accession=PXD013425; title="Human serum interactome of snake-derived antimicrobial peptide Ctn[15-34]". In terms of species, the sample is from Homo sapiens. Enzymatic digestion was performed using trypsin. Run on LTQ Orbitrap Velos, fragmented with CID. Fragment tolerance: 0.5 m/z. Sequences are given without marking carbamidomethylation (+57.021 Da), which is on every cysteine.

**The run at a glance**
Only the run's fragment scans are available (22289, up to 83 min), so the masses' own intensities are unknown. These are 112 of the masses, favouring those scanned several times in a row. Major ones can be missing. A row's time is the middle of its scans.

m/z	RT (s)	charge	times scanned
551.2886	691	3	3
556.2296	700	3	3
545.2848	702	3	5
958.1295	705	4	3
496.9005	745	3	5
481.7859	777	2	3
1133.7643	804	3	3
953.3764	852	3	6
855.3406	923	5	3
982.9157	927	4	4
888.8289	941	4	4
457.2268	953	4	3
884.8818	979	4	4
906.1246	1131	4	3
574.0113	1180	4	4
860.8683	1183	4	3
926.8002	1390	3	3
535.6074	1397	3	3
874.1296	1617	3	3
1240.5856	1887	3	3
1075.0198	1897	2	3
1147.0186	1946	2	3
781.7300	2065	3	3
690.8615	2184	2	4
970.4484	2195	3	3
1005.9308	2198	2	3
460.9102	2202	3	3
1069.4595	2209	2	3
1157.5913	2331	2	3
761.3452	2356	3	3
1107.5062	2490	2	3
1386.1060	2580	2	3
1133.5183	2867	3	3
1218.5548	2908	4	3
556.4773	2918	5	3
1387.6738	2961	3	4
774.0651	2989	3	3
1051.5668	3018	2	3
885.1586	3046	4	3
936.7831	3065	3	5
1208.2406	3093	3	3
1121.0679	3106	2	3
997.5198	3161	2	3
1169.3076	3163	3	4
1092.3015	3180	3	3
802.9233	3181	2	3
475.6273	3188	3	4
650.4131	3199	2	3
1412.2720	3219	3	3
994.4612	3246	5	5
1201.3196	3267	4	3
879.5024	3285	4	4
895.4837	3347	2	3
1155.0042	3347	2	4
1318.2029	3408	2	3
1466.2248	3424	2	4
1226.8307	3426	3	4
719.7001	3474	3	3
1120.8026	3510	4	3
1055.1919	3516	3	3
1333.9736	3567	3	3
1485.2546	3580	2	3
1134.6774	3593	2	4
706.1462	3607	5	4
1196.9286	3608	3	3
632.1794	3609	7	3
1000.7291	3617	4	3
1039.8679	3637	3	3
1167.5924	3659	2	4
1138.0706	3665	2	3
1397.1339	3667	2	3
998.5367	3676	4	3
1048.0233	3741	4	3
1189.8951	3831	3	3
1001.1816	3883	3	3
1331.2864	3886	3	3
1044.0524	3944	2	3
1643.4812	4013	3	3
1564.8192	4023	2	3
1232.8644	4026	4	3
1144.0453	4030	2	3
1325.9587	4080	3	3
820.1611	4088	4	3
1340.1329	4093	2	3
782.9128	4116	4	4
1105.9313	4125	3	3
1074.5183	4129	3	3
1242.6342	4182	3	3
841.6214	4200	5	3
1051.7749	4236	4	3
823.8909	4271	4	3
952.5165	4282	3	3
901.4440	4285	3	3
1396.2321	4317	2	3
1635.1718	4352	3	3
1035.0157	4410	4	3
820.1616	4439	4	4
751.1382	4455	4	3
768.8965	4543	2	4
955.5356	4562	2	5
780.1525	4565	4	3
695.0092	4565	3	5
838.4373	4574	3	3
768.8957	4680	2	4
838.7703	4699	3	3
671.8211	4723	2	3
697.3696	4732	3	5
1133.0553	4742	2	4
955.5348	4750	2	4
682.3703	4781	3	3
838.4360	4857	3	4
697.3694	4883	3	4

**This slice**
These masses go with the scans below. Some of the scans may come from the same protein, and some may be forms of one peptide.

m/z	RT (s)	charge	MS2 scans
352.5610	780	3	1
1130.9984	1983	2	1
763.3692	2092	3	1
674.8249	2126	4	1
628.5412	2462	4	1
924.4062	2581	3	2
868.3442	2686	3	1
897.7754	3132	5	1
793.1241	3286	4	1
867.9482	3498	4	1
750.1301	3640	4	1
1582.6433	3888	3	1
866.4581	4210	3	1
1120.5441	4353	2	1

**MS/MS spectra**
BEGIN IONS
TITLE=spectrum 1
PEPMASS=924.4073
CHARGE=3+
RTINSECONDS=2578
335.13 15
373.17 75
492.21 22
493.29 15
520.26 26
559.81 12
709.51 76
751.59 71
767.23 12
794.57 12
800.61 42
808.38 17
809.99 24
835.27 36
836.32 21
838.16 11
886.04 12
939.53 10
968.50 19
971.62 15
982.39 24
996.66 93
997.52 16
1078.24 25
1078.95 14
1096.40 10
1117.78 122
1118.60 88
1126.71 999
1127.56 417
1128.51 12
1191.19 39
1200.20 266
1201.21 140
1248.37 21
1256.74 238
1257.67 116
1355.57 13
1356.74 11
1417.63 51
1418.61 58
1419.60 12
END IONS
Best match: CVLFPYGGCQGN[Deamidated]GNKFYSEKECR (good, 85%) or CVLFPYGGCQ[Deamidated]GNGNKFYSEKECR (speculative, 5%)
From: Protein AMBP (AMBP, P02760)
Peaks accounted for, assuming the first:
  1417.63 y11
  709.51 y11²⁺
  996.66 y17²⁺
  1078.24 y18²⁺
  1126.71 y19²⁺
  751.59 y19³⁺
  1200.20 y20²⁺
  800.61 y20³⁺
  1256.74 y21²⁺
  373.17 b3
  520.26 b4
  982.39 b17²⁺
  1191.19 y20-H2O²⁺
  492.21 a4
  1117.78 y19-H2O²⁺ or y19-NH3²⁺

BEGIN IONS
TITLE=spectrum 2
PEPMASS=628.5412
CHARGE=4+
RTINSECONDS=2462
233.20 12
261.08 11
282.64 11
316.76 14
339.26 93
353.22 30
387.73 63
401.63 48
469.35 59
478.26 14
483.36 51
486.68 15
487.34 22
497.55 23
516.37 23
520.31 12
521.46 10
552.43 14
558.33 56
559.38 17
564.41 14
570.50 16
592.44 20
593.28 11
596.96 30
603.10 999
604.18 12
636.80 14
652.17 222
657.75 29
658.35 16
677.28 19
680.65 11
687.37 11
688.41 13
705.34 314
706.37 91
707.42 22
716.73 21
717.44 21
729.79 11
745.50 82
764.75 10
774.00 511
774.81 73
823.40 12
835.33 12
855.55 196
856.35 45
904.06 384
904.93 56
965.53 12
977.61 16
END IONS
Best match: GKCVLFPYGGCQGN[Deamidated]GNKFYSEK (fair, 70%) or GKCVLFPYGGCQGNGN[Deamidated]KFYSEK (speculative, 10%) or GKCVLFPYGGCQ[Deamidated]GNGNKFYSEK (speculative, 5%)
From: Protein AMBP (AMBP, P02760)
Peaks accounted for, assuming the first:
  745.50 y13²⁺
  497.55 y13³⁺
  774.00 y14²⁺
  516.37 y14³⁺
  855.55 y15²⁺
  904.06 y16²⁺
  603.10 y16³⁺
  652.17 y17³⁺
  558.33 b5
  705.34 b6
  353.22 b6²⁺
  483.36 b8²⁺
  559.38 b5 isotope
  706.37 b6 isotope

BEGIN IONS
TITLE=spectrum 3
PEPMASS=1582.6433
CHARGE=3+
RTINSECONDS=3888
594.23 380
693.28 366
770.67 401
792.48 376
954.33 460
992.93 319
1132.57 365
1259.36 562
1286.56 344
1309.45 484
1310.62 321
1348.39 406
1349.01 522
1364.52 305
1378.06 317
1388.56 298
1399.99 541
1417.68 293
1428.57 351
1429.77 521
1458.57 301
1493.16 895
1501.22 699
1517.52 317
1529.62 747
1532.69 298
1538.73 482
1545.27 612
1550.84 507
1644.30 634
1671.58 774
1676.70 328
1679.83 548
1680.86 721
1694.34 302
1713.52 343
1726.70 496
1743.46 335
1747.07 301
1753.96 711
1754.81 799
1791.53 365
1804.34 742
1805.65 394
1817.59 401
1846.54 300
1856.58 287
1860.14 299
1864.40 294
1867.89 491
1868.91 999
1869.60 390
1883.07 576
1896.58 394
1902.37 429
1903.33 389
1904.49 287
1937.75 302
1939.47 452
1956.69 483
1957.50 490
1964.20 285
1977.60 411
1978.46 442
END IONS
Best match: DTWVEHWPEEDECQDEEN[Deamidated]Q[Deamidated]KQCQDLGAFTESMVVFGCPN (speculative, 10%) or DTWVEHWPEEDECQDEEN[Deamidated]QKQ[Deamidated]CQDLGAFTESMVVFGCPN (speculative, 10%) or DTWVEHWPEEDECQDEENQKQCQ[Deamidated]DLGAFTESMVVFGCPN as its M+1 isotope (speculative, 10%) or DTWVEHWPEEDECQDEEN[Deamidated]QKQCQ[Deamidated]DLGAFTESMVVFGCPN (speculative, 10%)
From: Complement C3 (C3, P01024), if the peptide is right
Peaks accounted for, assuming the first:
  594.23 y5
  693.28 y6
  792.48 y7
  1458.57 y13
  1743.46 y16
  1517.52 y26²⁺
  1896.58 y32²⁺
  954.33 b7
  1309.45 b10
  1713.52 b13
  1956.69 b15
  1753.96 b28²⁺
  1804.34 b29²⁺
  1868.91 b30²⁺
  1977.60 b32²⁺
  1532.69 b38-H2O³⁺
  1860.14 b30-NH3²⁺ or b30-H2O²⁺
  1310.62 b10 isotope
  1957.50 b15 isotope

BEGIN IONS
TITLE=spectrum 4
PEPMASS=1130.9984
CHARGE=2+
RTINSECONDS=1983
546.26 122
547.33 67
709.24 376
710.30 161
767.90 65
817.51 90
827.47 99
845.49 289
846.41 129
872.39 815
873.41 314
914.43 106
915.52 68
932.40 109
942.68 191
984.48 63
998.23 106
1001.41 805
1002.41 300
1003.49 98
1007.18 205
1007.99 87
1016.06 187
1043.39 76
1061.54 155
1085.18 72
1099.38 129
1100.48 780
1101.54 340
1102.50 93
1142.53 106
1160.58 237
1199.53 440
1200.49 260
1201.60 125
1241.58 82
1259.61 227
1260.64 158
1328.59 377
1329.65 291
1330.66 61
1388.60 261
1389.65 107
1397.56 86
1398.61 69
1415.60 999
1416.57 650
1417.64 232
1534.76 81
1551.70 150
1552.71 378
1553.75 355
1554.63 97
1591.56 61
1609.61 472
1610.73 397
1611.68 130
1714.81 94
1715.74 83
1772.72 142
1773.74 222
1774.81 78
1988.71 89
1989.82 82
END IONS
Best match: TKEEYGHSEVVEYYCNPR as its M+1 isotope (good, 90%)
From: Complement factor H (CFH, P08603)
Peaks accounted for:
  546.26 y4
  709.24 y5
  872.39 y6
  1001.41 y7
  1100.48 y8
  1199.53 y9
  1328.59 y10
  1415.60 y11
  1552.71 y12
  1609.61 y13
  1772.72 y14
  1016.06 y16²⁺
  845.49 b7
  932.40 b8
  1061.54 b9
  1160.58 b10
  1259.61 b11
  1388.60 b12
  1551.70 b13
  1714.81 b14
  1988.71 b16
  984.48 y7-NH3
  1397.56 y11-H2O
  1591.56 y13-H2O
  827.47 b7-H2O
  914.43 b8-H2O
  1043.39 b9-H2O
  1142.53 b10-H2O
  1241.58 b11-H2O
  1534.76 b13-NH3 or y12-H2O
  710.30 y5 isotope
  846.41 b7 isotope
  873.41 y6 isotope
  1002.41 y7 isotope
  1101.54 y8 isotope
  1200.49 y9 isotope
  1260.64 b11 isotope
  1329.65 y10 isotope
  1389.65 b12 isotope
  1416.57 y11 isotope
  1553.75 y12 isotope
  1610.73 y13 isotope
  1715.74 b14 isotope
  1989.82 b16 isotope

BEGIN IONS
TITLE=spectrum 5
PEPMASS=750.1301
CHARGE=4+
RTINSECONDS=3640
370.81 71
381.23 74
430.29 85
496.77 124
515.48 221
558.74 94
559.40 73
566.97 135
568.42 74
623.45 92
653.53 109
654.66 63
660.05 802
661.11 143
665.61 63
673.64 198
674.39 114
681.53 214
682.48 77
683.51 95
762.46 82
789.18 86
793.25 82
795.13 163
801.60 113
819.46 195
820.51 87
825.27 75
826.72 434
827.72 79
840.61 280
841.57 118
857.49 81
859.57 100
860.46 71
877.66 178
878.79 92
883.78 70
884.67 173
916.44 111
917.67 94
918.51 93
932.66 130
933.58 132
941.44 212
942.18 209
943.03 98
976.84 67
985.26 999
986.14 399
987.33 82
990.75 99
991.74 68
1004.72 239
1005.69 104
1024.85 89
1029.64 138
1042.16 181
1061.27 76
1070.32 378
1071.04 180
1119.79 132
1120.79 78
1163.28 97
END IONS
Best match: KHYLMWGLSS[Formyl]DFWGEKPNLSYIIGK (good, 85%)
From: Complement C3 (C3, P01024)
Peaks accounted for:
  1004.72 y9
  566.97 y10²⁺
  660.05 y12²⁺
  826.72 y14²⁺
  941.44 y16²⁺
  985.26 y17²⁺
  1070.32 y19²⁺
  1163.28 y20²⁺
  859.57 b6
  916.44 b7
  1029.64 b8
  515.48 b8²⁺
  840.61 b13²⁺
  933.58 b15²⁺
  1061.27 y19-H2O²⁺
  430.29 y4 or b6²⁺
  860.46 b6 isotope
  1005.69 y9 isotope

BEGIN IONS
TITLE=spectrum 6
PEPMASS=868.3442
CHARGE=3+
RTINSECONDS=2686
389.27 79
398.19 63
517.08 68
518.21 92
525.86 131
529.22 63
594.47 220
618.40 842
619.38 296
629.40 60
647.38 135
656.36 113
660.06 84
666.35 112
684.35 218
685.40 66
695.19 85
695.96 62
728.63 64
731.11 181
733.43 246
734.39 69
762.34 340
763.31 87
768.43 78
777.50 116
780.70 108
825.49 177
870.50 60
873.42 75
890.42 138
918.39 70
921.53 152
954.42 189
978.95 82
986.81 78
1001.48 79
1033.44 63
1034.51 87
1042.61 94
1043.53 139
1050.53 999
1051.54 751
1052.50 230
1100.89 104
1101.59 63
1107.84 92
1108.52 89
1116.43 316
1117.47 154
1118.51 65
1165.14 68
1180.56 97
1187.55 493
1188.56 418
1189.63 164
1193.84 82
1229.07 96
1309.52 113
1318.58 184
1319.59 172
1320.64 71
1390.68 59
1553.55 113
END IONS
Best match: DTWVEHWPEEDECQDEENQK (firm, 99%)
From: Complement C3 (C3, P01024)
Peaks accounted for:
  389.27 y3
  518.21 y4
  647.38 y5
  762.34 y6
  890.42 y7
  1050.53 y8
  525.86 y8²⁺
  825.49 y13²⁺
  918.39 y14²⁺
  986.81 y15²⁺
  1100.89 y17²⁺
  1193.84 y18²⁺
  768.43 b6
  954.42 b7
  1180.56 b9
  1309.52 b10
  1553.55 b12
  777.50 b12²⁺
  921.53 b14²⁺
  978.95 b15²⁺
  1043.53 b16²⁺
  1107.84 b17²⁺
  1165.14 b18²⁺
  1229.07 b19²⁺
  629.40 y5-H2O
  873.42 y7-NH3
  1042.61 y16-H2O²⁺
  1034.51 b16-H2O²⁺ or b8-NH3
  763.31 y6 isotope

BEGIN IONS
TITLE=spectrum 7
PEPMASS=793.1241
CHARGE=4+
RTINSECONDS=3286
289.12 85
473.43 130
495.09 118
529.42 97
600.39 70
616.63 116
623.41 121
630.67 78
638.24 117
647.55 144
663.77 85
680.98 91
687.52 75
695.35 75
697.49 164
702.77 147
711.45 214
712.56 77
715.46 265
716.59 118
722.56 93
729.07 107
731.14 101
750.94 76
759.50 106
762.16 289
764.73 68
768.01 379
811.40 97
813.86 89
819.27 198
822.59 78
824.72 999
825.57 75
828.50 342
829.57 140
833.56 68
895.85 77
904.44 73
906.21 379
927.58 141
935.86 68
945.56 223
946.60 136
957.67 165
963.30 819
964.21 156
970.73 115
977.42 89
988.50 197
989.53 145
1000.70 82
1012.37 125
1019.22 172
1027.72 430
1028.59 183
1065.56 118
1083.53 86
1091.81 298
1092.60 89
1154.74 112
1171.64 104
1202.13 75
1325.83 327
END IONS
Best match: DGEKVSVLCQENYLIQEGEEITCKDGR (firm, 99%)
From: Complement factor H (CFH, P08603)
Peaks accounted for:
  647.55 y11²⁺
  711.45 y12²⁺
  768.01 y13²⁺
  824.72 y14²⁺
  906.21 y15²⁺
  963.30 y16²⁺
  1027.72 y17²⁺
  1091.81 y18²⁺
  1171.64 y19²⁺
  819.27 y20³⁺
  529.42 b5
  715.46 b7
  828.50 b8
  988.50 b9
  495.09 b9²⁺
  623.41 b11²⁺
  762.16 b13²⁺
  697.49 b7-H2O
  811.40 b8-NH3
  687.52 a7
  716.59 b7 isotope
  829.57 b8 isotope
  989.53 b9 isotope

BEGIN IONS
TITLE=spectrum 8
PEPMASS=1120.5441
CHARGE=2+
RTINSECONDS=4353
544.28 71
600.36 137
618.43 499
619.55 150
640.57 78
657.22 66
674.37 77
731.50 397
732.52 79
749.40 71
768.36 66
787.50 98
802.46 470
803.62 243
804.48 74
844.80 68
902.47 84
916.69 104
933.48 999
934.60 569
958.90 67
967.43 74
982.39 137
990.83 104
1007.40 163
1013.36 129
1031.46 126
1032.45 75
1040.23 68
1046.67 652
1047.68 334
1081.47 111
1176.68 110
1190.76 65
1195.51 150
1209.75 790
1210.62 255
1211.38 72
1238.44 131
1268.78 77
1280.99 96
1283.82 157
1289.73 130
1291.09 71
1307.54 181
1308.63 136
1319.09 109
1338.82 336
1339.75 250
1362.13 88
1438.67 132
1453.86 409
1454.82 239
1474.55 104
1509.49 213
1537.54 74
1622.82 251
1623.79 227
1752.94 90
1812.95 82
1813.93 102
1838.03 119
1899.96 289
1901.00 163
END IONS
Best match: VQLSN[Ammonia-loss]DFDEYIMAIEQTIK (tentative, 60%)
From: Complement C3 (C3, P01024), if the peptide is right
Peaks accounted for:
  618.43 y5
  731.50 y6
  802.46 y7
  933.48 y8
  1046.67 y9
  1209.75 y10
  1338.82 y11
  1453.86 y12
  1812.95 y15
  1899.96 y16
  1007.40 y17²⁺
  787.50 b7
  902.47 b8
  1031.46 b9
  1307.54 b11
  1438.67 b12
  1622.82 b14
  600.36 y5-H2O
  1289.73 b11-H2O
  619.55 y5 isotope
  732.52 y6 isotope
  803.62 y7 isotope
  934.60 y8 isotope
  1032.45 b9 isotope
  1047.68 y9 isotope
  1210.62 y10 isotope
  1308.63 b11 isotope
  1339.75 y11 isotope
  1454.82 y12 isotope
  1623.79 b14 isotope
  1813.93 y15 isotope
  1901.00 y16 isotope

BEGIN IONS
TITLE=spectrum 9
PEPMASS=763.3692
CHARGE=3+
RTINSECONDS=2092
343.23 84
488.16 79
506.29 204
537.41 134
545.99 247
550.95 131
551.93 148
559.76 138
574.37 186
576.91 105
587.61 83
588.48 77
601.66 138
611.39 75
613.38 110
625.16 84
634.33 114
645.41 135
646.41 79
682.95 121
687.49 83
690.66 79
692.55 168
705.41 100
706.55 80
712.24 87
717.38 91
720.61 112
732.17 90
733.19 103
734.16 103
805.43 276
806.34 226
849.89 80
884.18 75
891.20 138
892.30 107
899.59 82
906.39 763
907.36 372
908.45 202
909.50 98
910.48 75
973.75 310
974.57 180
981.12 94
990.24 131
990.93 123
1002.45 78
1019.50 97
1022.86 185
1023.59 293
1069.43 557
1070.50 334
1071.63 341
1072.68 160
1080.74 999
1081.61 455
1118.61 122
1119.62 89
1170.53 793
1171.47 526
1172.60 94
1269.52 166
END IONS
Best match: KDVYKAGEQVTYTCATYYK (firm, 99%)
From: Complement factor H (CFH, P08603)
Peaks accounted for:
  574.37 y4
  645.41 y5
  805.43 y6
  906.39 y7
  1069.43 y8
  1170.53 y9
  1269.52 y10
  973.75 y16²⁺
  1022.86 y17²⁺
  1080.74 y18²⁺
  343.23 b3
  506.29 b4
  634.33 b5
  705.41 b6
  1019.50 b9
  1118.61 b10
  559.76 b10²⁺
  990.24 b17²⁺
  1071.63 b18²⁺
  488.16 b4-H2O
  687.49 b6-H2O
  1002.45 b9-NH3
  550.95 b10-H2O²⁺
  899.59 b16-H2O²⁺
  981.12 b17-H2O²⁺
  907.36 y7 isotope
  1070.50 y8 isotope
  1119.62 b10 isotope
  1171.47 y9 isotope

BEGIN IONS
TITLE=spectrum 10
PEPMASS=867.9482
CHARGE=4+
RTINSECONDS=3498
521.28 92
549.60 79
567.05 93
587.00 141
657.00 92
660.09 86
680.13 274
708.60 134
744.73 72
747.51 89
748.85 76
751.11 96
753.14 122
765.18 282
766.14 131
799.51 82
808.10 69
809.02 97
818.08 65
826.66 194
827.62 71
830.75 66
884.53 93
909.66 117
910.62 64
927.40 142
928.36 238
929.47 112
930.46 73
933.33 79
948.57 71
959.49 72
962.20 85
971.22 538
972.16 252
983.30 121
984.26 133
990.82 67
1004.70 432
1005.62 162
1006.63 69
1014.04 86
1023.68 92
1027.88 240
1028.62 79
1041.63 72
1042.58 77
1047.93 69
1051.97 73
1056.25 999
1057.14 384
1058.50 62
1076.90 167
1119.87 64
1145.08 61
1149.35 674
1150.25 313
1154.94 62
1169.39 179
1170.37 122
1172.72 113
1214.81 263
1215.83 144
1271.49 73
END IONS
Compared with scan 5, this peptide measures about 471.27 Da heavier. Shared peaks include that scan's y9 and y14²⁺. Shifted by that mass, divided by the ion's charge: that scan's b15²⁺ to 1169.39 (b19²⁺ here).
Best match: LEEKKHYLMWGLSSDFWGEKPNLSYIIGK (firm, 99%)
From: Complement C3 (C3, P01024)
Peaks accounted for:
  680.13 y6
  1004.70 y9
  826.66 y14²⁺
  927.40 y16²⁺
  971.22 y17²⁺
  1027.88 y18²⁺
  1056.25 y19²⁺
  1149.35 y20²⁺
  1214.81 y21²⁺
  765.18 b6
  928.36 b7
  521.28 b8²⁺
  587.00 b9²⁺
  909.66 b15²⁺
  983.30 b16²⁺
  1169.39 b19²⁺
  766.14 b6 isotope
  929.47 b7 isotope
  1005.62 y9 isotope

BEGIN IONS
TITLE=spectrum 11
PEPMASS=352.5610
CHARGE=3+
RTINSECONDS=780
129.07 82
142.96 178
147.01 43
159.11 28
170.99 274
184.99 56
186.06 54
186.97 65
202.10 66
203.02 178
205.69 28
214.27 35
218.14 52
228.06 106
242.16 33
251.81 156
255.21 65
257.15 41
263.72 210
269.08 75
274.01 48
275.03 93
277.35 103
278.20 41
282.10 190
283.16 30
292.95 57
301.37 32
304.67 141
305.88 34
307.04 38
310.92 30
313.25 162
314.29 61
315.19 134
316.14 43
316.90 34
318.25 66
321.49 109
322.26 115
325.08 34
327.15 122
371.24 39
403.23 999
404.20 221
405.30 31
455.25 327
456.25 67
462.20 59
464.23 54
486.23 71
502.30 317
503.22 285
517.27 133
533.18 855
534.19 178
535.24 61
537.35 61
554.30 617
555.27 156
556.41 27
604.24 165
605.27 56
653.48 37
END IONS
Best match: ARVQVVAGKK (firm, 99%)
From: Kininogen-1 (KNG1, P01042)
Peaks accounted for:
  147.01 y1
  275.03 y2
  403.23 y4
  502.30 y5
  251.81 y5²⁺
  554.30 b5
  653.48 b6
  129.07 y1-H2O
  257.15 y2-H2O
  315.19 y3-NH3
  228.06 b2 or b4²⁺
  327.15 b3 or b6²⁺
  455.25 b4 or b9²⁺
  404.20 y4 isotope
  555.27 b5 isotope

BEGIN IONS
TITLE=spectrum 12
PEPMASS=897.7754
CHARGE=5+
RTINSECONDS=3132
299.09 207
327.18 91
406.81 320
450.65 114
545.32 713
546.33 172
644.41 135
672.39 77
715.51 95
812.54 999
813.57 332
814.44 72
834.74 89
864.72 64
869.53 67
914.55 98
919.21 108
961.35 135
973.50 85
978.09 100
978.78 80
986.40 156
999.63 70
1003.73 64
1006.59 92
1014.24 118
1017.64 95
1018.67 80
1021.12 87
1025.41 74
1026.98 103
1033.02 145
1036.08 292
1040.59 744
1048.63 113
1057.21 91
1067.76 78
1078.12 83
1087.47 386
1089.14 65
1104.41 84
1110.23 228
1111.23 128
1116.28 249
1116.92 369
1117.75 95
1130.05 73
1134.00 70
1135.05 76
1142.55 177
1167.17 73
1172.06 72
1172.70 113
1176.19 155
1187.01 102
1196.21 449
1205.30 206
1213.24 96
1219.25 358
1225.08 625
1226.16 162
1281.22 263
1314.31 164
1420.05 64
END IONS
Best match: YYSYYCDEHFETPSGSYWDHIHCTQDGWSPAVPCLR as its M+1 isotope (fair, 75%) or YYSYYCDEHFETPSGSYWDHIHCTQ[Deamidated]DGWSPAVPCLR (speculative, 5%)
From: Complement factor H (CFH, P08603)
Peaks accounted for, assuming the first:
  545.32 y4
  644.41 y5
  715.51 y6
  812.54 y7
  406.81 y7²⁺
  1142.55 y10
  1017.64 y17²⁺
  327.18 b2
  1420.05 b22²⁺
  1134.00 b27³⁺
  1225.08 b29³⁺
  1067.76 y9-H2O
  299.09 a2
  450.65 b6²⁺ or y8²⁺
  1281.22 b31³⁺ or b9
  546.33 y4 isotope
  813.57 y7 isotope

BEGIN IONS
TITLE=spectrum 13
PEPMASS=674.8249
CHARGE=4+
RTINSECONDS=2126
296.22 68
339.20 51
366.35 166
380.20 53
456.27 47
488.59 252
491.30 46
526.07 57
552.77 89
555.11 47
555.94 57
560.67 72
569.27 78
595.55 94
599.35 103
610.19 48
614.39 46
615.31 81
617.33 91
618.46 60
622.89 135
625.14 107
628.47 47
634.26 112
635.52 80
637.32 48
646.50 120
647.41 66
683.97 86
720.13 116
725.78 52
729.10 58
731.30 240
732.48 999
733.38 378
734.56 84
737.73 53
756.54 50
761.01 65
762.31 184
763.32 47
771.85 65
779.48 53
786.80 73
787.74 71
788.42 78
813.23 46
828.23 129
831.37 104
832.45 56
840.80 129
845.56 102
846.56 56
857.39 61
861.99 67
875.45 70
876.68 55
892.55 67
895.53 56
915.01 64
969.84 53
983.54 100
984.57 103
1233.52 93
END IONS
Best match: ITCRN[Deamidated]GQWSEPPKCLHPCVISR (good, 85%) or ITCRNGQ[Deamidated]WSEPPKCLHPCVISR (speculative, 5%)
From: Complement factor H (CFH, P08603) (or a close relative)
Peaks accounted for, assuming the first:
  634.26 y5
  731.30 y6
  366.35 y6²⁺
  491.30 y8²⁺
  635.52 y10²⁺
  683.97 y11²⁺
  732.48 y12²⁺
  488.59 y12³⁺
  840.80 y14²⁺
  622.89 y15³⁺
  828.23 y20³⁺
  646.50 b5
  831.37 b7
  552.77 b9²⁺
  1233.52 b10
  915.01 b15²⁺
  983.54 b16²⁺
  617.33 b10²⁺ or y5-NH3
  647.41 b5 isotope
  832.45 b7 isotope

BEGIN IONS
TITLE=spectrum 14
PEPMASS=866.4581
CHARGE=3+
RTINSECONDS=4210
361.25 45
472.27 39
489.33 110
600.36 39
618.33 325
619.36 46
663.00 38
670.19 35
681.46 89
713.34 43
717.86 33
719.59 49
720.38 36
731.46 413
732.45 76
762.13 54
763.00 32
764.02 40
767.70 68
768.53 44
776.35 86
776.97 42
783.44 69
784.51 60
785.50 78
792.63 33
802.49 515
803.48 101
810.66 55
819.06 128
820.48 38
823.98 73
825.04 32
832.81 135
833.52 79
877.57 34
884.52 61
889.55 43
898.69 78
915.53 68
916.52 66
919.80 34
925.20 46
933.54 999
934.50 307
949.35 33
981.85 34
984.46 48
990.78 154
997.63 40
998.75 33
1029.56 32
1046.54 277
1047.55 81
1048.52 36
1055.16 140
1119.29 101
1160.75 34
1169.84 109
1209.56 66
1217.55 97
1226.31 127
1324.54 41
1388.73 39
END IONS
Best match: LVKVQLSNDFDEYIMAIEQTIK (firm, 99%)
From: Complement C3 (C3, P01024)
Peaks accounted for:
  361.25 y3
  489.33 y4
  618.33 y5
  731.46 y6
  802.49 y7
  933.54 y8
  1046.54 y9
  681.46 b6
  997.63 b9
  1388.73 b12
  776.35 b13²⁺
  832.81 b14²⁺
  898.69 b15²⁺
  990.78 b17²⁺
  1055.16 b18²⁺
  1119.29 b19²⁺
  1169.84 b20²⁺
  1226.31 b21²⁺
  472.27 y4-NH3
  600.36 y5-H2O
  785.50 y7-NH3
  1029.56 y9-NH3
  1217.55 b21-H2O²⁺ or b21-NH3²⁺
  619.36 y5 isotope
  732.45 y6 isotope
  803.48 y7 isotope
  934.50 y8 isotope
  998.75 b9 isotope
  1047.55 y9 isotope

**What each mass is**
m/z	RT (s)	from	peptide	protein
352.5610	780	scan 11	ARVQVVAGKK	KNG1
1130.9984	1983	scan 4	TKEEYGHSEVVEYYCNPR as its M+1 isotope	CFH
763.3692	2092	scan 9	KDVYKAGEQVTYTCATYYK	CFH
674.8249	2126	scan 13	ITCRN[Deamidated]GQWSEPPKCLHPCVISR (site uncertain)	CFH (or a close relative)
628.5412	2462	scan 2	GKCVLFPYGGCQGN[Deamidated]GNKFYSEK (site uncertain)	AMBP
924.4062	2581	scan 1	CVLFPYGGCQGN[Deamidated]GNKFYSEKECR (site uncertain)	AMBP
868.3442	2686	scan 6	DTWVEHWPEEDECQDEENQK	C3
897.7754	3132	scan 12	YYSYYCDEHFETPSGSYWDHIHCTQDGWSPAVPCLR as its M+1 isotope (uncertain)	CFH
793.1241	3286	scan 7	DGEKVSVLCQENYLIQEGEEITCKDGR	CFH
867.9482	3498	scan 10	LEEKKHYLMWGLSSDFWGEKPNLSYIIGK	C3
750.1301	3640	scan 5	KHYLMWGLSS[Formyl]DFWGEKPNLSYIIGK	C3
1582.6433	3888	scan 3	DTWVEHWPEEDECQDEEN[Deamidated]Q[Deamidated]KQCQDLGAFTESMVVFGCPN (only a guess)	C3, if the peptide is right
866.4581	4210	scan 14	LVKVQLSNDFDEYIMAIEQTIK	C3
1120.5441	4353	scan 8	VQLSN[Ammonia-loss]DFDEYIMAIEQTIK (uncertain)	C3, if the peptide is right

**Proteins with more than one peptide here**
- Scans 1 and 2: 2 peptides of Protein AMBP (AMBP, P02760). These scans cover residues 310-334 of its 352 residues.
- Scans 4, 7, 9, 12 and 13: 5 peptides of Complement factor H (CFH, P08603). These scans cover residues 352-387, 645-662, 831-857, 1005-1023 and 1150-1171 of its 1231 residues. 1 of the peptides could also come from a close relative.
- Scans 5, 6, 10 and 14: 4 peptides of Complement C3 (C3, P01024). These scans cover residues 1549-1570 and 1596-1644 of its 1663 residues. Scans 3 and 8 may belong here too.